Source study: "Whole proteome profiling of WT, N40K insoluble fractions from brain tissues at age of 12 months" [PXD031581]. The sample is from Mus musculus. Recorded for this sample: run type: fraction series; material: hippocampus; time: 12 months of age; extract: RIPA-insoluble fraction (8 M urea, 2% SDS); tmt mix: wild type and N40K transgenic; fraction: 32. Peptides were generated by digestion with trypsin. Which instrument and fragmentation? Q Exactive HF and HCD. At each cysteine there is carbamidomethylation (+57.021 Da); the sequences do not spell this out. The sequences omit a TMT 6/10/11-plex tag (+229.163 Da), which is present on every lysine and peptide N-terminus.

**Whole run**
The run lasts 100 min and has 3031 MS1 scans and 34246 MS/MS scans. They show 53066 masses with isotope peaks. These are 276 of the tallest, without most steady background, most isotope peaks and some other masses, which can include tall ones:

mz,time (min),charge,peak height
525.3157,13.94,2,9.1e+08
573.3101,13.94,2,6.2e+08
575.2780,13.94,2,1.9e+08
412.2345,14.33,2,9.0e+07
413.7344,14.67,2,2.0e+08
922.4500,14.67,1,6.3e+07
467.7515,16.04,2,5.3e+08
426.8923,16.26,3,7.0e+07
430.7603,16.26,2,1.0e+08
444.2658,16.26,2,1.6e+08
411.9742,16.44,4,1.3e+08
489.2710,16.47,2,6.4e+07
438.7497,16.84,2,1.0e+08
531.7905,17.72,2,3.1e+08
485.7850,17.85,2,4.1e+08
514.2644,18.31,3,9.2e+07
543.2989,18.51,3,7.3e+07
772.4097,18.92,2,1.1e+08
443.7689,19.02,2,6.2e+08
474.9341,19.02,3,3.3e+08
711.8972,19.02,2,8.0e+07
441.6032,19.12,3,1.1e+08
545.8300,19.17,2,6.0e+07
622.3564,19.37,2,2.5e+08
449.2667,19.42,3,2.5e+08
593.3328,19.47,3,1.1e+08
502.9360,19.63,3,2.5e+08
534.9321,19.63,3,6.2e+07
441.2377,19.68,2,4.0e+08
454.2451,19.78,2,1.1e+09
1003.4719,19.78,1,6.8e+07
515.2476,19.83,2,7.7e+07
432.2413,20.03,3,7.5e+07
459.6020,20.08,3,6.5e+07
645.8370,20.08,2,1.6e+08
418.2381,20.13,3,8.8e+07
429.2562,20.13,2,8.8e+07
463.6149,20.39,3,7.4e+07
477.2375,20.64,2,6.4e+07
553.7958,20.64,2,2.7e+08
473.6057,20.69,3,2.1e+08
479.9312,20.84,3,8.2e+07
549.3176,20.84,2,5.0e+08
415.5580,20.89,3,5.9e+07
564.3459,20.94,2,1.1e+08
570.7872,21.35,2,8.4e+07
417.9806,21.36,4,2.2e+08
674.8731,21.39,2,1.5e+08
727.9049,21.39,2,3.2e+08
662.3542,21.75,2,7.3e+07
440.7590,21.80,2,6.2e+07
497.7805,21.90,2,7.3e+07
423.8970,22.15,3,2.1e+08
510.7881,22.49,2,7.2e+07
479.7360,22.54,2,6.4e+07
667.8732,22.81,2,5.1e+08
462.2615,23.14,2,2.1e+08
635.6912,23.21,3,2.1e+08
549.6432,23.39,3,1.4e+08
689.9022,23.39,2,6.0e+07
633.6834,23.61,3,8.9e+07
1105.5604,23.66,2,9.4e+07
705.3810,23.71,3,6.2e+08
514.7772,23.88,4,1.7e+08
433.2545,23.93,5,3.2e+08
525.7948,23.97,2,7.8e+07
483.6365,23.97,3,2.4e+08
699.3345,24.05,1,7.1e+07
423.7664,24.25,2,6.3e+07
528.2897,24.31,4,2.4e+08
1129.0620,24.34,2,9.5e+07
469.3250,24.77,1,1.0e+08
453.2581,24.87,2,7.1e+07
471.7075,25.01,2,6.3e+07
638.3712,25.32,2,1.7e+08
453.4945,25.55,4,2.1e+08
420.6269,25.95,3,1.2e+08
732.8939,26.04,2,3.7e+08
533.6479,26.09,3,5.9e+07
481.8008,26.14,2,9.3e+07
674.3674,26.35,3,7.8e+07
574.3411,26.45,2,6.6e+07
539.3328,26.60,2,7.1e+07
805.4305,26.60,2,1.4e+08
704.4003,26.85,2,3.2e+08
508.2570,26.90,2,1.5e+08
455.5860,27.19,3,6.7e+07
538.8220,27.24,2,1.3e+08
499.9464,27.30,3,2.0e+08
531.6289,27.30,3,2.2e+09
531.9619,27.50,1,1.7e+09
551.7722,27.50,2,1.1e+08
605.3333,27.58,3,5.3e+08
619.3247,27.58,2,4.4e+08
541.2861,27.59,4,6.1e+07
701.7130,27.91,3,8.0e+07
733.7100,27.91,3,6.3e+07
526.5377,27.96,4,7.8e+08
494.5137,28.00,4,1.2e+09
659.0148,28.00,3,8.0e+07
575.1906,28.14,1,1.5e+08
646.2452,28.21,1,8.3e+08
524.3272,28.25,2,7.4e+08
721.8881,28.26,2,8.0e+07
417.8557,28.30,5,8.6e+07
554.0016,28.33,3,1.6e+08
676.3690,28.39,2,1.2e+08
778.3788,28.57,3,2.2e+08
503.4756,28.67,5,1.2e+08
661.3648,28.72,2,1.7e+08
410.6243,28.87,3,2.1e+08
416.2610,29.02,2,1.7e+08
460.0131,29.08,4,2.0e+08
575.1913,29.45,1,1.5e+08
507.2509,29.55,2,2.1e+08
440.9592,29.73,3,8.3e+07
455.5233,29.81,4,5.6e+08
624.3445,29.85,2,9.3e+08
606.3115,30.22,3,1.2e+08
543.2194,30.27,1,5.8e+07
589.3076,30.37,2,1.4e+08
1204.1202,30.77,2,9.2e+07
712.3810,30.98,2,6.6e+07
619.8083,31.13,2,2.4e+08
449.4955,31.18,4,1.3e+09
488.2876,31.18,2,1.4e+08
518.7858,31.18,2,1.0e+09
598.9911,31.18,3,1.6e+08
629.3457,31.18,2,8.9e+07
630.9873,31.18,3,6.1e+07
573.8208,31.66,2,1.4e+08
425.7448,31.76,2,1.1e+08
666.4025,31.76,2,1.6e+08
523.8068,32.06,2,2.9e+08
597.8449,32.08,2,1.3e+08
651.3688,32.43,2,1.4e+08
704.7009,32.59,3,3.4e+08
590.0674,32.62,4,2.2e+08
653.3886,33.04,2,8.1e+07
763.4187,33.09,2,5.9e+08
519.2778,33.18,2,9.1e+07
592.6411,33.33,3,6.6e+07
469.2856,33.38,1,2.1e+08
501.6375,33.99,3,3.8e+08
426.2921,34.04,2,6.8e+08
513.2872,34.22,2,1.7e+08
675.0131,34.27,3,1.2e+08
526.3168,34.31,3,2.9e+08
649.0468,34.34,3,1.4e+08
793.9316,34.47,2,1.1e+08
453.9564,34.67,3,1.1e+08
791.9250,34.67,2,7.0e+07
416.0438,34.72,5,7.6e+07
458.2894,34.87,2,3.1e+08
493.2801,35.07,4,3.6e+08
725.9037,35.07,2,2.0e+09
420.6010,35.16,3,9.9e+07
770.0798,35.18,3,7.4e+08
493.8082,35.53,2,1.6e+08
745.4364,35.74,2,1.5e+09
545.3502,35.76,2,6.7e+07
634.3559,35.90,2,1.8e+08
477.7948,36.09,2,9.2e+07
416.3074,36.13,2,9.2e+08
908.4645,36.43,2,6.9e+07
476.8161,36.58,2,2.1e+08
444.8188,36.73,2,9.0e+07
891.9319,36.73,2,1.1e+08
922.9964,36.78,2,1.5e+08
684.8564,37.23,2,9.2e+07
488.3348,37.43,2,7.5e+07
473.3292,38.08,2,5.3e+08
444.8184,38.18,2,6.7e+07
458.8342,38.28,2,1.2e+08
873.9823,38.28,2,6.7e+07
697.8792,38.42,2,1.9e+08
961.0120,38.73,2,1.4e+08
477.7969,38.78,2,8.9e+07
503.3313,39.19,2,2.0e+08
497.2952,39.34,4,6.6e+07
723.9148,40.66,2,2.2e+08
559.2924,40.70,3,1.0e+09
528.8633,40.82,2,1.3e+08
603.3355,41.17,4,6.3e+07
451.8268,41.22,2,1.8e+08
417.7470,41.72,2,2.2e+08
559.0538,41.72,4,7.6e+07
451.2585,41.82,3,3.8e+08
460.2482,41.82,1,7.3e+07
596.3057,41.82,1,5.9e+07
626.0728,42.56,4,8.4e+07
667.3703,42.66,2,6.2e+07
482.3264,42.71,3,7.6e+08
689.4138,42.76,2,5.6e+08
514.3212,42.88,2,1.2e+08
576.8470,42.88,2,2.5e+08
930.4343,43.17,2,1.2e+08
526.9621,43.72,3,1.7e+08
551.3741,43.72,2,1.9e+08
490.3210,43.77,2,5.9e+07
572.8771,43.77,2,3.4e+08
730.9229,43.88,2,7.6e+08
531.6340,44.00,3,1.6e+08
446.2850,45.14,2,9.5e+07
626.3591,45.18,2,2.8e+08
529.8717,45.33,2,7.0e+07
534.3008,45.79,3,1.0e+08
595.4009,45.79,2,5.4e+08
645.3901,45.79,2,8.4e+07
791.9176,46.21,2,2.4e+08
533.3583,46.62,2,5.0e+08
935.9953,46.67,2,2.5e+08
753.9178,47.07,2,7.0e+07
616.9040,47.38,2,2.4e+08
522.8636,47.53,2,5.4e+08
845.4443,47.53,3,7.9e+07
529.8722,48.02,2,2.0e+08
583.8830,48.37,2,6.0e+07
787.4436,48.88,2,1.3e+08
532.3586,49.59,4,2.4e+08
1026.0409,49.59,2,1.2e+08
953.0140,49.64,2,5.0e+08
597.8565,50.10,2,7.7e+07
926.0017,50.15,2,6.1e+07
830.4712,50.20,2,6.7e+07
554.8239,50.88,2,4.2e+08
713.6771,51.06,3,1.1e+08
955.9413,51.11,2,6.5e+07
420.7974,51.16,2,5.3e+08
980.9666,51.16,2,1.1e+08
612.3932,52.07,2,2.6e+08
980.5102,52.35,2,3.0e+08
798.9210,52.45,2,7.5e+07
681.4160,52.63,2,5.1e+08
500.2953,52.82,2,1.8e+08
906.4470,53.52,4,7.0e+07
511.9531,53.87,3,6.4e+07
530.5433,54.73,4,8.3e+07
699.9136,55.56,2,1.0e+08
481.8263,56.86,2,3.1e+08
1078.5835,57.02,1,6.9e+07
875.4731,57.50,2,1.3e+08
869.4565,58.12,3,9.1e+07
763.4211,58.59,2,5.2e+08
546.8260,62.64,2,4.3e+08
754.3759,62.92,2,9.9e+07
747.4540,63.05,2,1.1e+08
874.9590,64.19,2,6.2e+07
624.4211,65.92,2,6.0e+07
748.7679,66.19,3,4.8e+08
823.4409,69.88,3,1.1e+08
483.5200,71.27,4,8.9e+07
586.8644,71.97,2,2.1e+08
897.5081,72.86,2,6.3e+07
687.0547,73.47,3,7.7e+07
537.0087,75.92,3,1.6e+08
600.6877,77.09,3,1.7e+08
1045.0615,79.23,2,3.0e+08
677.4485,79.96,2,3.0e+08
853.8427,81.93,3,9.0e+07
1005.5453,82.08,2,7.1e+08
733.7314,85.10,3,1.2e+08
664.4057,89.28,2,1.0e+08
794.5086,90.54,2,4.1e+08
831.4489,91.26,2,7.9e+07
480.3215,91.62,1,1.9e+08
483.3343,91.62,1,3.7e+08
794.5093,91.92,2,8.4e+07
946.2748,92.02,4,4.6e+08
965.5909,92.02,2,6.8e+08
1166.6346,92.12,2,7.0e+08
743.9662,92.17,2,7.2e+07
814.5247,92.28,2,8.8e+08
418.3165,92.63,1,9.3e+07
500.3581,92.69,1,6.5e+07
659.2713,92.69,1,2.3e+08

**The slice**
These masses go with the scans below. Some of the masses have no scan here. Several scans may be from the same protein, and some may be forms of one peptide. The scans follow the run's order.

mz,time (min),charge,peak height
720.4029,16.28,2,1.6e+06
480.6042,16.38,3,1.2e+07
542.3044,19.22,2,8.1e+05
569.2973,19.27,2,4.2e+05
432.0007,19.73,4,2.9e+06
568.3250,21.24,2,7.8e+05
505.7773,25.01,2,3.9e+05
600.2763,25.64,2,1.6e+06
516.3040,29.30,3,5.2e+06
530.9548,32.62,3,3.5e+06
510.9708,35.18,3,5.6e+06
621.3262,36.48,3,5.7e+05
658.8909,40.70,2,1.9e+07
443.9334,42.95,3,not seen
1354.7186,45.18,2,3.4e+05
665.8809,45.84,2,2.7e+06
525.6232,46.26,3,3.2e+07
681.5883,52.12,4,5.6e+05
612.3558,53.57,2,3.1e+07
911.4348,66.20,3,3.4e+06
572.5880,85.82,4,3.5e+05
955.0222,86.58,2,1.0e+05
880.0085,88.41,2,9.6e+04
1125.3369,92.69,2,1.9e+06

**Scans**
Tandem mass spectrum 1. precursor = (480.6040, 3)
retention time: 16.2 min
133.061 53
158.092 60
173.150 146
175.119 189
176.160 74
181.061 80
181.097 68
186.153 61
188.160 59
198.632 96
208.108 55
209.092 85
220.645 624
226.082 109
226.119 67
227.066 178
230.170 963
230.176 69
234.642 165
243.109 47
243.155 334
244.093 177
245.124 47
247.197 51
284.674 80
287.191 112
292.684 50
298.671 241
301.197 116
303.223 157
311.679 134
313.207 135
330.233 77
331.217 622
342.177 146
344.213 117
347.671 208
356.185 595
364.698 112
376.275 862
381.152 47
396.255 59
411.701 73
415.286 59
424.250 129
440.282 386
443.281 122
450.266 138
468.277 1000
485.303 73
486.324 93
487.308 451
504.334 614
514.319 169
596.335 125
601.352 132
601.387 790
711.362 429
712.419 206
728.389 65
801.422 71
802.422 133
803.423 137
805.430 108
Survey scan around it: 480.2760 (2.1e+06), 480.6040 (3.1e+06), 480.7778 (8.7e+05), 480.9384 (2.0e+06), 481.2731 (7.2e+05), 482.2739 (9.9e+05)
Interpretation: THQDQPQK (secure, 99%)
Peak labels: 376.28 [y1 +K], 504.33 [y2 +Q], 601.39 [y3 +P], 301.20 [y3(2+)], 331.22 [b1 +T], 468.28 [b2 +H], 234.64 [b2(2+)], 596.34 [b3 +Q], 298.67 [b3(2+)], 711.36 [b4 +D], 356.19 [b4(2+)], 486.32 [y2-H2O], 487.31 [y2-NH3], 292.68 [y3-NH3(2+)], 712.42 [y4-NH3], 450.27 [b2-H2O], 347.67 [b4-NH3(2+)], 411.70 [b5-NH3(2+)], 303.22 [a1], 440.28 [a2], 226.12 [internal QP], 244.09 [internal QD], 381.15 [internal HQD], 230.17 [whole tag]

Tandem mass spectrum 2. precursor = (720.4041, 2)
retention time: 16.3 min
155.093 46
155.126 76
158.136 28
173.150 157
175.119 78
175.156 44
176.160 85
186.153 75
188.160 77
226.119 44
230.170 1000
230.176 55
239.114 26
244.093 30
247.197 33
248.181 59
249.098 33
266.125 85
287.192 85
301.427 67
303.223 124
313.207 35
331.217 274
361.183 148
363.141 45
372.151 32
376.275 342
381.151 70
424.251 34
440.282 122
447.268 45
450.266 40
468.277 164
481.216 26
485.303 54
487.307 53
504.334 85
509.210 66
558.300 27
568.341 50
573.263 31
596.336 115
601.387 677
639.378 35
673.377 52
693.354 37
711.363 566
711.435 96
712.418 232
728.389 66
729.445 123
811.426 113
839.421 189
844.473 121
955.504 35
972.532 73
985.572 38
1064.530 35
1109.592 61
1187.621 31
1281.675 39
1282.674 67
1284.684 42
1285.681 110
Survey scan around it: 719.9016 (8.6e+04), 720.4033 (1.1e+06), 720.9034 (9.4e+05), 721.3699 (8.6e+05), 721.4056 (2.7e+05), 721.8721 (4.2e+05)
The same neutral mass as scan 1, at another charge and at about the same time. Shared peaks include that scan's b1, b2, b3, b4, y1, y2 and y3.
Interpretation: THQDQPQK (secure, 99%)
Peak labels: 376.28 [y1 +K], 504.33 [y2 +Q], 601.39 [y3 +P], 729.45 [y4 +Q], 844.47 [y5 +D], 972.53 [y6 +Q], 1109.59 [y7 +H], 331.22 [b1 +T], 468.28 [b2 +H], 596.34 [b3 +Q], 711.36 [b4 +D], 839.42 [b5 +Q], 1064.53 [b7 +PQ], 487.31 [y2-NH3], 711.44 [y4-H2O], 712.42 [y4-NH3], 955.50 [y6-NH3], 450.27 [b2-H2O], 693.35 [b4-H2O], 303.22 [a1], 440.28 [a2], 568.34 [a3], 811.43 [a5], 226.12 [internal QP], 244.09 [internal QD], 266.13 [internal HQ], 372.15 [internal QDQ], 381.15 [internal HQD], 509.21 [internal HQDQ], 230.17 [whole tag]

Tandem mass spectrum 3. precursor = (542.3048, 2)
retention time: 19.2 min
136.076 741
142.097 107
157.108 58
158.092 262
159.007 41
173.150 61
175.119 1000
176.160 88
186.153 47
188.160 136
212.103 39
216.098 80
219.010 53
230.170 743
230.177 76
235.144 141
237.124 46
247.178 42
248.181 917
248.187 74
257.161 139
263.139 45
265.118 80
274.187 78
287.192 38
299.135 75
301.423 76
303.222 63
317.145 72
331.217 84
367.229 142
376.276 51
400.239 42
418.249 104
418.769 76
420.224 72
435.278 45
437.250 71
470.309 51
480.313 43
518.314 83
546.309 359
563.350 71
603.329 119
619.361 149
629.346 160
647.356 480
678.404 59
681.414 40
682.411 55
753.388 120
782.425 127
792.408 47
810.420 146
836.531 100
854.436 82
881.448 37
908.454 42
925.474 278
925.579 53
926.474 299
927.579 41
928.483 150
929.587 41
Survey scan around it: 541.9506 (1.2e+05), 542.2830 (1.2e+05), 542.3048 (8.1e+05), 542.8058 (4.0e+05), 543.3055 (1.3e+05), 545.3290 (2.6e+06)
Interpretation: TSQTYVR (secure, 99%)
Peak labels: 175.12 [y1 +R], 274.19 [y2 +V], 437.25 [y3 +Y], 753.39 [y6 +SQT], 331.22 [b1 +T], 418.25 [b2 +S], 546.31 [b3 +Q], 647.36 [b4 +T], 810.42 [b5 +Y], 157.11 [y1-H2O], 158.09 [y1-NH3], 257.16 [y2-NH3], 420.22 [y3-NH3], 400.24 [b2-H2O], 629.35 [b4-H2O], 792.41 [b5-H2O], 303.22 [a1], 518.31 [a3], 619.36 [a4], 782.43 [a5], 216.10 [internal SQ], 235.14 [internal YV-CO], 237.12 [internal TY-CO], 263.14 [internal YV], 265.12 [internal TY], 299.14 [internal SQT-H2O], 317.15 [internal SQT], 136.08 [imm(Y)], 230.17 [whole tag]

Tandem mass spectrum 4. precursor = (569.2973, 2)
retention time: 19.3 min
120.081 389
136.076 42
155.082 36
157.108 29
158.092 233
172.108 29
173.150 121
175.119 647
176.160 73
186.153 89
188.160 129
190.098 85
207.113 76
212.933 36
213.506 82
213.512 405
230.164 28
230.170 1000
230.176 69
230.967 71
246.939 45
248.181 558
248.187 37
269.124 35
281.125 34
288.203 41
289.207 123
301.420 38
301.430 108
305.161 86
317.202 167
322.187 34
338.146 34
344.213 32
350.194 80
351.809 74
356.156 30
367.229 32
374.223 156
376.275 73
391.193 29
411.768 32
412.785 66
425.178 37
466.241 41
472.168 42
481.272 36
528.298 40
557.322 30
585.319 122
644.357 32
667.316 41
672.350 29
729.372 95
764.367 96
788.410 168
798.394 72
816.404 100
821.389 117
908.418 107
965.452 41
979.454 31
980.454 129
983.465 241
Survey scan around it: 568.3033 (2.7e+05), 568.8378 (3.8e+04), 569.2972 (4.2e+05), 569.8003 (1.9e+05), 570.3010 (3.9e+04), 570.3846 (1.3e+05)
Interpretation: SGPGGSGSFR (secure, 99%)
Peak labels: 175.12 [y1 +R], 322.19 [y2 +F], 466.24 [y4 +GS], 667.32 [y7 +GGS], 764.37 [y8 +P], 821.39 [y9 +G], 317.20 [b1 +S], 374.22 [b2 +G], 528.30 [b4 +PG], 585.32 [b5 +G], 672.35 [b6 +S], 729.37 [b7 +G], 816.40 [b8 +S], 157.11 [y1-H2O], 158.09 [y1-NH3], 305.16 [y2-NH3], 798.39 [b8-H2O], 289.21 [a1], 557.32 [a5], 644.36 [a6], 788.41 [a8], 269.12 [internal GPGG], 356.16 [internal PGGSG], 120.08 [imm(F)], 230.17 [whole tag]

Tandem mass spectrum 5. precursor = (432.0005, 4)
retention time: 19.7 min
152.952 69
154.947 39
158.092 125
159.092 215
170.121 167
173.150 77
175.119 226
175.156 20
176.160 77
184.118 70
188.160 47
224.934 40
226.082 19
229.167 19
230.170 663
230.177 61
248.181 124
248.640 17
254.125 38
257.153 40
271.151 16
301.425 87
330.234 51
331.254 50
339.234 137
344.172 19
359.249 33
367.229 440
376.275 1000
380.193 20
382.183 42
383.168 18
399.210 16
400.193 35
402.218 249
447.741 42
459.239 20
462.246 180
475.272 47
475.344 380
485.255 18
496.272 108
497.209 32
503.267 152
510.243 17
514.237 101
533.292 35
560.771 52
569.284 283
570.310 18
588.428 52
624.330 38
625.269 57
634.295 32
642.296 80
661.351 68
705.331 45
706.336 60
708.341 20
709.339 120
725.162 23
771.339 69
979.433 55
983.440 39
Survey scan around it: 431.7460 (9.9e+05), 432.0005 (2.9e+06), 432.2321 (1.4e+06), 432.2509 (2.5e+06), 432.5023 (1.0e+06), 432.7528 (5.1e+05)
Interpretation: HEQNRQDLVK (secure, 99%)
Peak labels: 376.28 [y1 +K], 475.34 [y2 +V], 588.43 [y3 +L], 367.23 [b1 +H], 184.12 [b1(2+)], 496.27 [b2 +E], 248.64 [b2(2+)], 624.33 [b3 +Q], 447.74 [b5(2+) +NR], 569.28 [b7(2+) +QD], 359.25 [y1-NH3], 560.77 [b7-NH3(2+)], 339.23 [a1], 271.15 [internal NR], 399.21 [internal QNR], 400.19 [internal RQD], 514.24 [internal NRQD], 230.17 [whole tag]

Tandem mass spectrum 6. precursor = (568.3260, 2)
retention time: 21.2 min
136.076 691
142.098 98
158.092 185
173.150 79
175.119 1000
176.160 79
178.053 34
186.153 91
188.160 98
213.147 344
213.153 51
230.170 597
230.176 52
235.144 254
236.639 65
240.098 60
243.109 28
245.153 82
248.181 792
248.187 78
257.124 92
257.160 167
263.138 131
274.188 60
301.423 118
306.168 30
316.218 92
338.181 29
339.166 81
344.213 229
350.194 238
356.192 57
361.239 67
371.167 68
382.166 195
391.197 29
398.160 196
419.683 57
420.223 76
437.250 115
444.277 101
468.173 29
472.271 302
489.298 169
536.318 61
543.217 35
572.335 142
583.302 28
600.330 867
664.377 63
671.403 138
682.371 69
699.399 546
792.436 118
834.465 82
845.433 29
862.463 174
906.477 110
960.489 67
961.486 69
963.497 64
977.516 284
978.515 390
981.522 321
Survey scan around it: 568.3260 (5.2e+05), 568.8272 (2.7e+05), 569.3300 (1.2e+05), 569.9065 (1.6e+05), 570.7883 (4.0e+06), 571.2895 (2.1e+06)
Interpretation: NQQVYVR (secure, 99%)
Peak labels: 175.12 [y1 +R], 274.19 [y2 +V], 437.25 [y3 +Y], 536.32 [y4 +V], 664.38 [y5 +Q], 792.44 [y6 +Q], 344.21 [b1 +N], 472.27 [b2 +Q], 600.33 [b3 +Q], 699.40 [b4 +V], 862.46 [b5 +Y], 158.09 [y1-NH3], 257.16 [y2-NH3], 420.22 [y3-NH3], 583.30 [b3-NH3], 682.37 [b4-NH3], 845.43 [b5-NH3], 316.22 [a1], 444.28 [a2], 572.34 [a3], 671.40 [a4], 834.47 [a5], 235.14 [internal VY-CO], 257.12 [internal QQ], 263.14 [internal VY], 356.19 [internal QQV], 391.20 [internal QVY], 136.08 [imm(Y)], 230.17 [whole tag]

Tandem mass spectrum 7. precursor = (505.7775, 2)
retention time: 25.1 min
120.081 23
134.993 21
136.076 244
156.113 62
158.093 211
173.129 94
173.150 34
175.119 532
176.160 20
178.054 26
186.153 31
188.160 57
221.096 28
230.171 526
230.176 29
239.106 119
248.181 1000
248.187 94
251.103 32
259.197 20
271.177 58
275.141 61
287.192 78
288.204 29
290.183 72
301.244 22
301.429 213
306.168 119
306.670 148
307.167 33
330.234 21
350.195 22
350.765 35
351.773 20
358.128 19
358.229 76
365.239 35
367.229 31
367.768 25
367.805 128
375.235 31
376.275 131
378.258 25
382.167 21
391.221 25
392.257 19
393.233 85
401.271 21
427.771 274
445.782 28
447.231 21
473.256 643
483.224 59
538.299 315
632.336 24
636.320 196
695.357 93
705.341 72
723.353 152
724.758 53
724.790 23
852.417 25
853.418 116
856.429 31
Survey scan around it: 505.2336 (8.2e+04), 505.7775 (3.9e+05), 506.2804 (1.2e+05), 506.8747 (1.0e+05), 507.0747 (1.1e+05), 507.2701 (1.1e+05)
Interpretation: GADYSLR (secure, 99%)
Peak labels: 175.12 [y1 +R], 288.20 [y2 +L], 375.24 [y3 +S], 538.30 [y4 +Y], 287.19 [b1 +G], 358.23 [b2 +A], 473.26 [b3 +D], 636.32 [b4 +Y], 723.35 [b5 +S], 158.09 [y1-NH3], 271.18 [y2-NH3], 705.34 [b5-H2O], 259.20 [a1], 330.23 [a2], 695.36 [a5], 136.08 [imm(Y)], 230.17 [whole tag]

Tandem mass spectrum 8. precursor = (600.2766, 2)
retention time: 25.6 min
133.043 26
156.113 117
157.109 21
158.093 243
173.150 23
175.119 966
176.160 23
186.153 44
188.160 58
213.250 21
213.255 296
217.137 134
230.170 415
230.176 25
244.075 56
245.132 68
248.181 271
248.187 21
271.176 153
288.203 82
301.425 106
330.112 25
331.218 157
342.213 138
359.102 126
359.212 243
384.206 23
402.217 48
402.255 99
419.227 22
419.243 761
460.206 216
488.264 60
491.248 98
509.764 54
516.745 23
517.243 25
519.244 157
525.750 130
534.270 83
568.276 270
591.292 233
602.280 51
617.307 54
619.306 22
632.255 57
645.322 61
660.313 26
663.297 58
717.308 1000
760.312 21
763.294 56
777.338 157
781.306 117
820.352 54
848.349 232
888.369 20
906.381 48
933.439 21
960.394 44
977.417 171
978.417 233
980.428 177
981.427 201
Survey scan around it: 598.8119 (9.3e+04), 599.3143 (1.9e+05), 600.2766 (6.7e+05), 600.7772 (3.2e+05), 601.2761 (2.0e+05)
Interpretation: ECM[+15.9949]DMLR (secure, 99%)
Peak labels: 175.12 [y1 +R], 288.20 [y2 +L], 419.24 [y3 +M], 534.27 [y4 +D], 359.21 [b1 +E], 519.24 [b2 +C], 781.31 [b4 +M[+15.9949]D], 157.11 [y1-H2O], 158.09 [y1-NH3], 271.18 [y2-NH3], 402.22 [y3-NH3], 517.24 [y4-NH3], 617.31 [y5-CH4SO], 663.30 [y5-H2O], 777.34 [y6-CH4SO], 602.28 [b3-CH4SO], 717.31 [b4-CH4SO], 763.29 [b4-H2O], 848.35 [b5-CH4SO], 331.22 [a1], 491.25 [a2], 568.28 [precursor-CH4SO(2+)], 133.04 [imm(C(cam))], 230.17 [whole tag]

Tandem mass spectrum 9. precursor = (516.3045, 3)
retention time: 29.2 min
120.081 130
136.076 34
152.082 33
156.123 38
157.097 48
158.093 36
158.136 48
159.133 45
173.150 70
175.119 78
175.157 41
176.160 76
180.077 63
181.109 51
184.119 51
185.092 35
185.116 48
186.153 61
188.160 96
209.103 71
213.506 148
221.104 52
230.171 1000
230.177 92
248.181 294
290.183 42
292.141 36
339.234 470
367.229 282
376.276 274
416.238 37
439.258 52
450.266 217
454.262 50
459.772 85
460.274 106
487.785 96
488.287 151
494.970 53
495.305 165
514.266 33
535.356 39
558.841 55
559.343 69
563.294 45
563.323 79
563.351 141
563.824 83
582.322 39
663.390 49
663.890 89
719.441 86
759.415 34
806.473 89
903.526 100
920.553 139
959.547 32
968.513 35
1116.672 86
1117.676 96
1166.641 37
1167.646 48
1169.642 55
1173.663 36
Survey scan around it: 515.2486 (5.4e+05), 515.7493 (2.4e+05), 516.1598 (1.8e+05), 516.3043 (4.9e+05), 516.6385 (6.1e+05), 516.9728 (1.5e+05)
Interpretation: HM[+15.9949]LPSGFRK (probable, 95%)
Peak labels: 376.28 [y1 +K], 920.55 [y6], 367.23 [b1 +H], 184.12 [b1(2+)], 514.27 [b2 +M[+15.9949]], 719.44 [y4-NH3], 806.47 [y5-NH3], 903.53 [y6-NH3], 1116.67 [y8-CH4SO], 582.32 [y8-NH3(2+)], 450.27 [b2-CH4SO], 563.35 [b3-CH4SO], 339.23 [a1], 494.97 [precursor-CH4SO(3+)], 120.08 [imm(F)], 230.17 [whole tag], 1117.68 [y8-CH4SO+i]

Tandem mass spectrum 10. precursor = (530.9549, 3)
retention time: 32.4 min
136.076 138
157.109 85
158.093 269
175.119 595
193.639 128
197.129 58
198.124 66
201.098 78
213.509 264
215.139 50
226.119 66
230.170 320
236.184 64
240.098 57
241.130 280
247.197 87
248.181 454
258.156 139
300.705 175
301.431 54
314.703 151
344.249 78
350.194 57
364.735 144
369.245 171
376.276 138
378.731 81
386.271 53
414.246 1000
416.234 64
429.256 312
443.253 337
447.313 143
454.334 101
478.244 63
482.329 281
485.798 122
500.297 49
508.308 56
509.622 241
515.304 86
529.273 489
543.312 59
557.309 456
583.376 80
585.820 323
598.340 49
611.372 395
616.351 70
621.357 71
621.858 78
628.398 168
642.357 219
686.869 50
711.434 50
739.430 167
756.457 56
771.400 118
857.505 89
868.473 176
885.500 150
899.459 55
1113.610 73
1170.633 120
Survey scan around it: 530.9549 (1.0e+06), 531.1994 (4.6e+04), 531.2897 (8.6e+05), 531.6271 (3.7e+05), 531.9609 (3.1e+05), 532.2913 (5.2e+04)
Interpretation: RLEQEIDGVM[+15.9949]R (secure, 99%)
Peak labels: 175.12 [y1 +R], 478.24 [y4 +GVM[+15.9949]], 386.27 [b1 +R], 193.64 [b1(2+)], 628.40 [b3 +LE], 314.70 [b3(2+)], 756.46 [b4 +Q], 378.73 [b4(2+)], 885.50 [b5 +E], 443.25 [b5(2+)], 1113.61 [b7 +ID], 557.31 [b7(2+)], 1170.63 [b8 +G], 585.82 [b8(2+)], 157.11 [y1-H2O], 158.09 [y1-NH3], 258.16 [y2-CH4SO], 414.25 [y4-CH4SO], 529.27 [y5-CH4SO], 642.36 [y6-CH4SO], 771.40 [y7-CH4SO], 899.46 [y8-CH4SO], 482.33 [b2-NH3], 611.37 [b3-NH3], 739.43 [b4-NH3], 868.47 [b5-NH3], 857.51 [a5], 509.62 [precursor-CH4SO(3+)], 230.17 [whole tag]

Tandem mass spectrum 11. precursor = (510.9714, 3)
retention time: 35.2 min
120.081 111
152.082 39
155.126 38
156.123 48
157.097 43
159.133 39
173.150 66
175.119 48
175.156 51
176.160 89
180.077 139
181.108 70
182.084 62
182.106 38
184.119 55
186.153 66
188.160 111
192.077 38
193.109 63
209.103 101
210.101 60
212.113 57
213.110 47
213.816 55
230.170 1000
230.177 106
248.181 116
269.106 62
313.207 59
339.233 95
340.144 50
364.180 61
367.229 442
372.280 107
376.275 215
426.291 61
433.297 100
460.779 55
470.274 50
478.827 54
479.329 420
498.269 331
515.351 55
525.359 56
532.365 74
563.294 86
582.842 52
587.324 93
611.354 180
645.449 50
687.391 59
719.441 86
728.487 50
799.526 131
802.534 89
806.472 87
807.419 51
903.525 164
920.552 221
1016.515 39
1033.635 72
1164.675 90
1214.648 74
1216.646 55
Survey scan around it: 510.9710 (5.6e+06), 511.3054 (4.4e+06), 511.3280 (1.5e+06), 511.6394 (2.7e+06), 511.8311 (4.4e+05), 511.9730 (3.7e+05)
Relative to scan 9, this peptide measures about 16.00 Da lighter. The peaks in common include scan 9's b1, b1(2+), y1 and y6. Moved by the same mass: that scan's b2 to 498.27.
Interpretation: HMLPSGFRK (secure, 98%)
Peak labels: 376.28 [y1 +K], 920.55 [y6], 460.78 [y6(2+)], 1033.64 [y7 +L], 1164.68 [y8 +M], 582.84 [y8(2+)], 367.23 [b1 +H], 184.12 [b1(2+)], 498.27 [b2 +M], 611.35 [b3 +L], 515.35 [y2-NH3], 719.44 [y4-NH3], 806.47 [y5-NH3], 903.53 [y6-NH3], 339.23 [a1], 470.27 [a2], 120.08 [imm(F)], 230.17 [whole tag]

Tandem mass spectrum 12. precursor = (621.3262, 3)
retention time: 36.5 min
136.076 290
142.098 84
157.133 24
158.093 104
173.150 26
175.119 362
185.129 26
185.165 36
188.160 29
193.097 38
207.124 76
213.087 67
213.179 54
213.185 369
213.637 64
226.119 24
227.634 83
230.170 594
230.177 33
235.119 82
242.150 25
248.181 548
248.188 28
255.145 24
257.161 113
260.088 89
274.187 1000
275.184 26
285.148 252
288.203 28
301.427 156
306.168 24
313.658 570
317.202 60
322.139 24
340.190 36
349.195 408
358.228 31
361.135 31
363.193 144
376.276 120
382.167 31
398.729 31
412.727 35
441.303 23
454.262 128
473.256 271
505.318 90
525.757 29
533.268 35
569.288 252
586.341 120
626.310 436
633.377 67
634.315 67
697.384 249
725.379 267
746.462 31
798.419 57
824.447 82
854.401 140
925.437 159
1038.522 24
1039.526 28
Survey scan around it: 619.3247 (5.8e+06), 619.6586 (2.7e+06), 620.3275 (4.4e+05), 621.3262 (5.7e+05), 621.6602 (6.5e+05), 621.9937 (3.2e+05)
Interpretation: SHDGVVIAGYTSGDVR (secure, 99%)
Peak labels: 175.12 [y1 +R], 274.19 [y2 +V], 533.27 [y5 +SGD], 634.32 [y6 +T], 854.40 [y8 +GY], 925.44 [y9 +A], 1038.52 [y10 +I], 317.20 [b1 +S], 454.26 [b2 +H], 227.63 [b2(2+)], 569.29 [b3 +D], 285.15 [b3(2+)], 626.31 [b4 +G], 313.66 [b4(2+)], 725.38 [b5 +V], 363.19 [b5(2+)], 824.45 [b6 +V], 412.73 [b6(2+)], 158.09 [y1-NH3], 257.16 [y2-NH3], 697.38 [a5], 157.13 [internal IA-CO], 185.13 [internal IA], 242.15 [internal IAG], 260.09 [internal SGD], 322.14 [internal GYT], 361.14 [internal TSGD], 136.08 [imm(Y)], 230.17 [whole tag], 1039.53 [y10+i]
Apparently also in the isolation window: QDLPDAM[+15.9949]KPHEIQEK, charge 4, m/z 621.35; its peaks: 376.28 [y1], 473.26 [b2], 505.32 [y2], 586.34 [b3], 633.38 [y3], 746.46 [y4], 798.42 [b5]

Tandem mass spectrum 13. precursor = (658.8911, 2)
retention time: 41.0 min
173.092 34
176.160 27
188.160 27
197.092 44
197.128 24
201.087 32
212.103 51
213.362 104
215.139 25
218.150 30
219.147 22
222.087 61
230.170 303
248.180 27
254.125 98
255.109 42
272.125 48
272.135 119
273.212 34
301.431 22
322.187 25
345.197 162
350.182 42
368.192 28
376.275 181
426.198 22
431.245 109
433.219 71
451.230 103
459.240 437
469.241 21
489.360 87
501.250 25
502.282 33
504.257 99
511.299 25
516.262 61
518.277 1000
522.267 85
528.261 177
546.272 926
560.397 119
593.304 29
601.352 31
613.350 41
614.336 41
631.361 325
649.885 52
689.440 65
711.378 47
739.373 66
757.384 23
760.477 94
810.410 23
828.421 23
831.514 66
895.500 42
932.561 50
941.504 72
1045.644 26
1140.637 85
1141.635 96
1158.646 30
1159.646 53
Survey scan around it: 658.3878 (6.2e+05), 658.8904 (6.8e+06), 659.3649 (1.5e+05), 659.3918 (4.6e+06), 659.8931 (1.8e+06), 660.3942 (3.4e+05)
Interpretation: not identified

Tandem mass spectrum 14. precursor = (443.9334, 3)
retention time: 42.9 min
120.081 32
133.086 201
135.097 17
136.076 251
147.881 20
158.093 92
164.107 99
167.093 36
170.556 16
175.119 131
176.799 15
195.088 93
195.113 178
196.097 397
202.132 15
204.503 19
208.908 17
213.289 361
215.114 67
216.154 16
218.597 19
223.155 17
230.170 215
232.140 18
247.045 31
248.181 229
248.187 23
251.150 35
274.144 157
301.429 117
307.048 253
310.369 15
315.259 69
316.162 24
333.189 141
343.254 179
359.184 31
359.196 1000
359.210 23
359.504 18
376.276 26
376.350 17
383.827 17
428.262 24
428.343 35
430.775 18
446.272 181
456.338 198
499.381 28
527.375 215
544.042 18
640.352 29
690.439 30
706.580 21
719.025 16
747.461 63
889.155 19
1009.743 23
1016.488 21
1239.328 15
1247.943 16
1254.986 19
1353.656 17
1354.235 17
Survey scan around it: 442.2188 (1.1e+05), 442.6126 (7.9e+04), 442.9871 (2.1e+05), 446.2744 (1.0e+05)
Interpretation: LIAYGHLTGR (secure, 99%)
Peak labels: 175.12 [y1 +R], 232.14 [y2 +G], 333.19 [y3 +T], 446.27 [y4 +L], 640.35 [y6 +GH], 343.25 [b1 +L], 456.34 [b2 +I], 527.38 [b3 +A], 690.44 [b4 +Y], 747.46 [b5 +G], 158.09 [y1-NH3], 215.11 [y2-NH3], 316.16 [y3-NH3], 428.26 [y4-H2O], 315.26 [a1], 428.34 [a2], 499.38 [a3], 136.08 [imm(Y)], 230.17 [whole tag]

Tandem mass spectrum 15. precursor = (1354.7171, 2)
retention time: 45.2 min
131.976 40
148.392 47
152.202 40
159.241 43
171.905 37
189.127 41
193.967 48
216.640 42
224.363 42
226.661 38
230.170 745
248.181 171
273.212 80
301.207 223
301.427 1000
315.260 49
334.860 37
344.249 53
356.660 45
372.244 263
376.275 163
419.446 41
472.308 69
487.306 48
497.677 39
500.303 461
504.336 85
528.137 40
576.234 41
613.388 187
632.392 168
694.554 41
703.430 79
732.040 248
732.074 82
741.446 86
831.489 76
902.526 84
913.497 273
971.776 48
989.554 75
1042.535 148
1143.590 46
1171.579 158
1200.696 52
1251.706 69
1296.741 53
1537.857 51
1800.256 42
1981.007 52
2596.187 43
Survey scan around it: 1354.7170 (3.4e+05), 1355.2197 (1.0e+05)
Interpretation: AAQLQGDEEPSGPPLSAQAQQK (secure, 99%)
Peak labels: 376.28 [y1 +K], 504.34 [y2 +Q], 632.39 [y3 +Q], 703.43 [y4 +A], 831.49 [y5 +Q], 902.53 [y6 +A], 989.55 [y7 +S], 1296.74 [y10 +PPL], 1537.86 [y13 +PSG], 301.21 [b1 +A], 372.24 [b2 +A], 500.30 [b3 +Q], 613.39 [b4 +L], 741.45 [b5 +Q], 913.50 [b7 +GD], 1042.54 [b8 +E], 1171.58 [b9 +E], 487.31 [y2-NH3], 273.21 [a1], 344.25 [a2], 472.31 [a3], 1143.59 [a9], 230.17 [whole tag]

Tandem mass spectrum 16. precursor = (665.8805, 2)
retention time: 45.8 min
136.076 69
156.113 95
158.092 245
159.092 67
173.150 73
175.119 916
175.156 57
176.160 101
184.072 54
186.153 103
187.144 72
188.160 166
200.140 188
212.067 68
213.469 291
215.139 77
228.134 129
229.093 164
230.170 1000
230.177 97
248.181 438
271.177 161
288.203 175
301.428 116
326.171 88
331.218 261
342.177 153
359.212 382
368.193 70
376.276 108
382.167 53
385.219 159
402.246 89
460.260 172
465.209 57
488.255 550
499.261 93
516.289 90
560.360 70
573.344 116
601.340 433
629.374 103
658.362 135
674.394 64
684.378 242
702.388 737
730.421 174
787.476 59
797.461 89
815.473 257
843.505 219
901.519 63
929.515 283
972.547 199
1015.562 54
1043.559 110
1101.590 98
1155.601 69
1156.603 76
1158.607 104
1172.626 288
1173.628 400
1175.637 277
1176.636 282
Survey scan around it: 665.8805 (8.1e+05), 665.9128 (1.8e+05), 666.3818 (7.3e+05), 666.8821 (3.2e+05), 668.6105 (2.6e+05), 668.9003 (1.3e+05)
Interpretation: EELTLNNIR (secure, 99%)
Peak labels: 175.12 [y1 +R], 288.20 [y2 +I], 402.25 [y3 +N], 516.29 [y4 +N], 629.37 [y5 +L], 730.42 [y6 +T], 843.51 [y7 +L], 972.55 [y8 +E], 359.21 [b1 +E], 488.26 [b2 +E], 601.34 [b3 +L], 702.39 [b4 +T], 815.47 [b5 +L], 929.52 [b6 +N], 1043.56 [b7 +N], 158.09 [y1-NH3], 271.18 [y2-NH3], 385.22 [y3-NH3], 499.26 [y4-NH3], 684.38 [b4-H2O], 797.46 [b5-H2O], 331.22 [a1], 460.26 [a2], 573.34 [a3], 674.39 [a4], 787.48 [a5], 901.52 [a6], 1015.56 [a7], 187.14 [internal LT-CO], 200.14 [internal LN-CO], 215.14 [internal LT], 228.13 [internal LN], 229.09 [internal NN], 342.18 [internal LNN], 230.17 [whole tag]

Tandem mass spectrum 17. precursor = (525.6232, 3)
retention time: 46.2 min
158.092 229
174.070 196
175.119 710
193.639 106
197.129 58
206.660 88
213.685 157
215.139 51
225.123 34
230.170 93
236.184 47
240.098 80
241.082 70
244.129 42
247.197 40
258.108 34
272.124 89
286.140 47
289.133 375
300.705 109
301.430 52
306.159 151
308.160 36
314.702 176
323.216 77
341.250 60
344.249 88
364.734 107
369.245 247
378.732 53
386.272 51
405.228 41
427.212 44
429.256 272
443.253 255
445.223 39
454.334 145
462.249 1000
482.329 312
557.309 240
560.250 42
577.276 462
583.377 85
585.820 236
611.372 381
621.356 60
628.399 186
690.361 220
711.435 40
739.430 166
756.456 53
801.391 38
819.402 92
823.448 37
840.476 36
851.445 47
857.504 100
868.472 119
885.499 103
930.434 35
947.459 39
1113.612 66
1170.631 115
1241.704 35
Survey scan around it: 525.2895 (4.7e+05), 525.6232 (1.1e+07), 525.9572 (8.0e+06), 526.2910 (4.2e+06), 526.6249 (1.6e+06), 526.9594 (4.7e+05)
Against scan 10, this peptide measures about 16.00 Da lighter. The peaks in common include that scan's b4(2+), b5, b5(2+), b7, b7(2+), b8, b8(2+) and y1. Shifted by that mass: scan 10's y4 to 462.25.
Interpretation: RLEQEIDGVMR (secure, 99%)
Peak labels: 175.12 [y1 +R], 306.16 [y2 +M], 405.23 [y3 +V], 462.25 [y4 +G], 577.28 [y5 +D], 690.36 [y6 +I], 819.40 [y7 +E], 947.46 [y8 +Q], 386.27 [b1 +R], 193.64 [b1(2+)], 628.40 [b3 +LE], 314.70 [b3(2+)], 756.46 [b4 +Q], 378.73 [b4(2+)], 885.50 [b5 +E], 443.25 [b5(2+)], 1113.61 [b7 +ID], 557.31 [b7(2+)], 1170.63 [b8 +G], 585.82 [b8(2+)], 158.09 [y1-NH3], 289.13 [y2-NH3], 445.22 [y4-NH3], 560.25 [y5-NH3], 801.39 [y7-H2O], 930.43 [y8-NH3], 482.33 [b2-NH3], 611.37 [b3-NH3], 739.43 [b4-NH3], 868.47 [b5-NH3], 857.50 [a5], 240.10 [internal EQ-H2O], 258.11 [internal EQ], 272.12 [internal DGV], 286.14 [internal IDG], 230.17 [whole tag]

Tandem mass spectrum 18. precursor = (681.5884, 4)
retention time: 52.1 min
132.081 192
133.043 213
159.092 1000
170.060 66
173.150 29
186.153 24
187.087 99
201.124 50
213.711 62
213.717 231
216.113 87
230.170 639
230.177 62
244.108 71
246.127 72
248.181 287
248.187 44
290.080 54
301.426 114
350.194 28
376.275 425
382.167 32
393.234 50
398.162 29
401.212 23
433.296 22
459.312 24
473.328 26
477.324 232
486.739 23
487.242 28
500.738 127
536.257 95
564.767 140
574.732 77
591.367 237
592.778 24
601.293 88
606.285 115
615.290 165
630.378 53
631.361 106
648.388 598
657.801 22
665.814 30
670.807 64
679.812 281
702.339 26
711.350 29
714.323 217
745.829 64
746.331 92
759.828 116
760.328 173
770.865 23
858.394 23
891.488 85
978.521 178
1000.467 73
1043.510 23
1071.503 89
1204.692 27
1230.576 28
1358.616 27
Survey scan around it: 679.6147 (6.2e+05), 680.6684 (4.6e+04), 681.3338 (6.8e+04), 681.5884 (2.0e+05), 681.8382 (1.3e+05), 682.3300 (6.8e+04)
Interpretation: none found

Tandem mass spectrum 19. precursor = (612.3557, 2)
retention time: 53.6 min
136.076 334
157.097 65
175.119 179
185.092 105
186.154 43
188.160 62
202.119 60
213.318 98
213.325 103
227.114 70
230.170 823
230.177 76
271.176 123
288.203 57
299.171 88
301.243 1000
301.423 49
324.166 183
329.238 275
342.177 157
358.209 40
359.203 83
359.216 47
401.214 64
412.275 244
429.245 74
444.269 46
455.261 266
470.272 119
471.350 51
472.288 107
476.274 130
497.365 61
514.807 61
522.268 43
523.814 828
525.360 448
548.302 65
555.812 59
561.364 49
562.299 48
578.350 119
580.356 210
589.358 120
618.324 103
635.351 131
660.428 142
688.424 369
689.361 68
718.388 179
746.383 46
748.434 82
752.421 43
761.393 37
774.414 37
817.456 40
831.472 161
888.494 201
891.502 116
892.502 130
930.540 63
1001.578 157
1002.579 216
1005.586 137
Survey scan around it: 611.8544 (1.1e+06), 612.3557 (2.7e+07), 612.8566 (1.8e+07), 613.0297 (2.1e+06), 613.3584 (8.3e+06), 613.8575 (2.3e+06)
Interpretation: VM[+15.9949]LYPSRI (secure, 99%)
Peak labels: 288.20 [y2 +RI], 472.29 [y4 +PS], 635.35 [y5 +Y], 748.43 [y6 +L], 329.24 [b1 +V], 476.27 [b2 +M[+15.9949]], 589.36 [b3 +L], 752.42 [b4 +Y], 271.18 [y2-NH3], 358.21 [y3-NH3], 455.26 [y4-NH3], 618.32 [y5-NH3], 831.47 [y7-CH4SO], 412.28 [b2-CH4SO], 525.36 [b3-CH4SO], 688.42 [b4-CH4SO], 301.24 [a1], 561.36 [a3], 580.36 [precursor-CH4SO(2+)], 136.08 [imm(Y)], 230.17 [whole tag]

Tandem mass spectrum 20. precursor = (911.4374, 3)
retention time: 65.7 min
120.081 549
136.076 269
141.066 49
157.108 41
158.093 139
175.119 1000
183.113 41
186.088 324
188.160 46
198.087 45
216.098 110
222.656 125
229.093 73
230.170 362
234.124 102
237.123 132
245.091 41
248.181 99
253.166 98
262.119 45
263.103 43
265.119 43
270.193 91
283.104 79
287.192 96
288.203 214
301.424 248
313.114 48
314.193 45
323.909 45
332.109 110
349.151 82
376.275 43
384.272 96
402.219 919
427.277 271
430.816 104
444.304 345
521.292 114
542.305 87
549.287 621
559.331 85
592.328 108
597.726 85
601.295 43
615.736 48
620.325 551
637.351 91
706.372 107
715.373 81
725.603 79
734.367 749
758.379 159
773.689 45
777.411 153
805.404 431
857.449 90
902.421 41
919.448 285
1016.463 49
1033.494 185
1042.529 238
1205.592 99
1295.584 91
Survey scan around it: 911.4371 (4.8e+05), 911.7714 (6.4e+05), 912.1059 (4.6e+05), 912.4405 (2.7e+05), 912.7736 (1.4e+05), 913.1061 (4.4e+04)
Interpretation: GDFANANNFDNTYGQVSEDLRR (secure, 99%)
Peak labels: 175.12 [y1 +R], 444.30 [y3 +LR], 222.66 [y3(2+)], 559.33 [y4 +D], 287.19 [b1 +G], 402.22 [b2 +D], 549.29 [b3 +F], 620.33 [b4 +A], 734.37 [b5 +N], 805.40 [b6 +A], 919.45 [b7 +N], 1033.49 [b8 +N], 1295.58 [b10 +FD], 157.11 [y1-H2O], 158.09 [y1-NH3], 314.19 [y2-NH3], 427.28 [y3-NH3], 542.31 [y4-NH3], 758.38 [y6-NH3], 857.45 [y7-NH3], 1042.53 [y9-NH3], 1205.59 [y10-NH3], 902.42 [b7-NH3], 1016.46 [b8-NH3], 521.29 [a3], 592.33 [a4], 706.37 [a5], 777.41 [a6], 186.09 [internal AN], 198.09 [internal NT-H2O], 216.10 [internal NT], 229.09 [internal NN], 234.12 [internal NF-CO], 237.12 [internal TY-CO], 262.12 [internal NF], 263.10 [internal DF], 265.12 [internal TY], 270.19 [internal LR], 332.11 [internal SED], 349.15 [internal YGQ], 120.08 [imm(F)], 136.08 [imm(Y)], 230.17 [whole tag]

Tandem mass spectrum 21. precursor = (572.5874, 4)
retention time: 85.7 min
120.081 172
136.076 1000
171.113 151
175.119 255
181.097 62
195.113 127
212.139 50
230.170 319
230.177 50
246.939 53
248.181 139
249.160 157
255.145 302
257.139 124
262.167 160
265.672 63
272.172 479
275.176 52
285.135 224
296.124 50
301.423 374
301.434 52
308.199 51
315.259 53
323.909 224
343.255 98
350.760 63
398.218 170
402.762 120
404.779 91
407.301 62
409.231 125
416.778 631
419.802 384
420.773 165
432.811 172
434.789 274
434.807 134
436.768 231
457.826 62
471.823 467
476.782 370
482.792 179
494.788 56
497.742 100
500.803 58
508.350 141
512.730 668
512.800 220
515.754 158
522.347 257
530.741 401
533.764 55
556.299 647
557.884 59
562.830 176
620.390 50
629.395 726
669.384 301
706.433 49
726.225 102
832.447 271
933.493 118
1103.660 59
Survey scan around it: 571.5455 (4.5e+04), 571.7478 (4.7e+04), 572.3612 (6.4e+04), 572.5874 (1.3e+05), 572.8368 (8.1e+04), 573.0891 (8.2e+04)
Interpretation: IKLETVDPTYIFHPR (secure, 99%)
Peak labels: 175.12 [y1 +R], 272.17 [y2 +P], 409.23 [y3 +H], 556.30 [y4 +F], 669.38 [y5 +I], 832.45 [y6 +Y], 933.49 [y7 +T], 343.26 [b1 +I], 350.76 [b2(2+) +K], 407.30 [b3(2+) +L], 471.82 [b4(2+) +E], 522.35 [b5(2+) +T], 629.40 [b7(2+) +VD], 255.15 [y2-NH3], 620.39 [b7-H2O(2+)], 315.26 [a1], 257.14 [internal FH-CO], 285.14 [internal FH], 398.22 [internal IFH], 120.08 [imm(F)], 136.08 [imm(Y)], 230.17 [whole tag]

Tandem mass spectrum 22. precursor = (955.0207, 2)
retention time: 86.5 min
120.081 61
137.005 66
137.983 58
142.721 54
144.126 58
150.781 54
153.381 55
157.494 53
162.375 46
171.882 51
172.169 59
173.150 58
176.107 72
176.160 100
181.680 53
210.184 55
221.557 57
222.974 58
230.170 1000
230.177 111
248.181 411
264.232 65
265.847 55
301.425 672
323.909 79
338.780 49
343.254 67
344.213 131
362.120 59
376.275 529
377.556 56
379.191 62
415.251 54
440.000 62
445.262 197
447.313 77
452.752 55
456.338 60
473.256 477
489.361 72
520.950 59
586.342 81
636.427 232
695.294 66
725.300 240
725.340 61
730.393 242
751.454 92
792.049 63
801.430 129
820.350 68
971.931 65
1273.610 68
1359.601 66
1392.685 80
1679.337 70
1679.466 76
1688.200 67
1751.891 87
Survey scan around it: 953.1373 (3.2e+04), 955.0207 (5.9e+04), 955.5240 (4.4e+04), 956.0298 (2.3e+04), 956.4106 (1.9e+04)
Interpretation: NEISGALEDDFLK (secure, 99%)
Peak labels: 376.28 [y1 +K], 489.36 [y2 +L], 636.43 [y3 +F], 751.45 [y4 +D], 344.21 [b1 +N], 473.26 [b2 +E], 586.34 [b3 +I], 730.39 [b5 +SG], 801.43 [b6 +A], 1273.61 [b10], 445.26 [a2], 120.08 [imm(F)], 230.17 [whole tag]

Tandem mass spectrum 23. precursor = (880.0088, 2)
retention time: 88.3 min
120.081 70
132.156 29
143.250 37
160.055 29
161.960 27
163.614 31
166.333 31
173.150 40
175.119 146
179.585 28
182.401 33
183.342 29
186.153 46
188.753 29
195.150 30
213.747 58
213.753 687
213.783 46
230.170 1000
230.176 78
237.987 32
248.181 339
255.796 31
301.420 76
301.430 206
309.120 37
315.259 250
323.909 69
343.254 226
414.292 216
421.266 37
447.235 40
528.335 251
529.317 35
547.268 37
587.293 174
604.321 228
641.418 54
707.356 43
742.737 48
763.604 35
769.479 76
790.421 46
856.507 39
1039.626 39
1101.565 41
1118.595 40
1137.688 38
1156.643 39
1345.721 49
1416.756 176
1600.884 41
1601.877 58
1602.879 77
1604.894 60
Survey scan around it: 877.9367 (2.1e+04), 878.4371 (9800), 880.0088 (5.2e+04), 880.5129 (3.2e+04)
Interpretation: IANLQSISVPFGGAR (secure, 99%)
Peak labels: 175.12 [y1 +R], 604.32 [y6], 790.42 [y8 +SV], 1118.60 [y11 +QSI], 1345.72 [y13 +NL], 1416.76 [y14 +A], 343.25 [b1 +I], 414.29 [b2 +A], 528.34 [b3 +N], 641.42 [b4 +L], 769.48 [b5 +Q], 856.51 [b6 +S], 587.29 [y6-NH3], 1101.57 [y11-NH3], 1137.69 [b9-H2O], 315.26 [a1], 120.08 [imm(F)], 230.17 [whole tag]

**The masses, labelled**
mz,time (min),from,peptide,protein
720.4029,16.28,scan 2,THQDQPQK,Cacna2d2
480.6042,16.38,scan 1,THQDQPQK,Cacna2d2
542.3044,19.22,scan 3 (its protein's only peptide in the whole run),TSQTYVR,Ntf3 (rests on one peptide)
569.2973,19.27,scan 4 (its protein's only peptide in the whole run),SGPGGSGSFR,Ina (rests on one peptide)
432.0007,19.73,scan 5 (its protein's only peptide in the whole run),HEQNRQDLVK,Armc6 (rests on one peptide)
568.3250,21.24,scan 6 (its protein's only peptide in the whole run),NQQVYVR,Wasf3 (rests on one peptide)
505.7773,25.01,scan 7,GADYSLR,Fga
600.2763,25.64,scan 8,ECM[+15.9949]DMLR,Gls
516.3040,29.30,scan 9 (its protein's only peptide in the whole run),HM[+15.9949]LPSGFRK,Rpl32 (rests on one peptide)
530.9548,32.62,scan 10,RLEQEIDGVM[+15.9949]R,Cacna2d2
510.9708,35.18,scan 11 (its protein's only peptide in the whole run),HMLPSGFRK,Rpl32 (rests on one peptide)
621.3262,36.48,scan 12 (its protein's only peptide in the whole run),SHDGVVIAGYTSGDVR,Fbxw8 (rests on one peptide)
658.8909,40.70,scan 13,not assigned,-
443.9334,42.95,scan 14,LIAYGHLTGR,Arfgef1
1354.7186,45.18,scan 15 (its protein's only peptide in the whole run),AAQLQGDEEPSGPPLSAQAQQK,Pre-mRNA-splicing factor ATP-dependent RNA helicase DHX16 (Q80TX4) (rests on one peptide)
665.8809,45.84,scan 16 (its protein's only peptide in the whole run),EELTLNNIR,Ddx25 (rests on one peptide)
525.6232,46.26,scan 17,RLEQEIDGVMR,Cacna2d2
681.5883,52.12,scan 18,not assigned,-
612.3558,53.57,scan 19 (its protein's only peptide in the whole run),VM[+15.9949]LYPSRI,Rpl35a (rests on one peptide)
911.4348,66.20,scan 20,GDFANANNFDNTYGQVSEDLRR,Fga
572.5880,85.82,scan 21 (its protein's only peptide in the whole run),IKLETVDPTYIFHPR,Ube4b (rests on one peptide)
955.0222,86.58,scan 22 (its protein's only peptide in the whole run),NEISGALEDDFLK,Nkapd1 (rests on one peptide)
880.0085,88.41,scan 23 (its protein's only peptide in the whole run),IANLQSISVPFGGAR,Zfyve9 (rests on one peptide)
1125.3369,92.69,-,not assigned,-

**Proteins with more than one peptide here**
- Scans 1, 2, 10 and 17: 2 peptides of Voltage-dependent calcium channel subunit alpha-2/delta-2 (Cacna2d2, Q6PHS9). These scans cover residues 79-89 and 866-873 of its 1154 residues.
- Scans 7 and 20: 2 peptides of Fibrinogen alpha chain (Fga, E9PV24). These scans cover residues 116-137 and 771-777 of its 789 residues.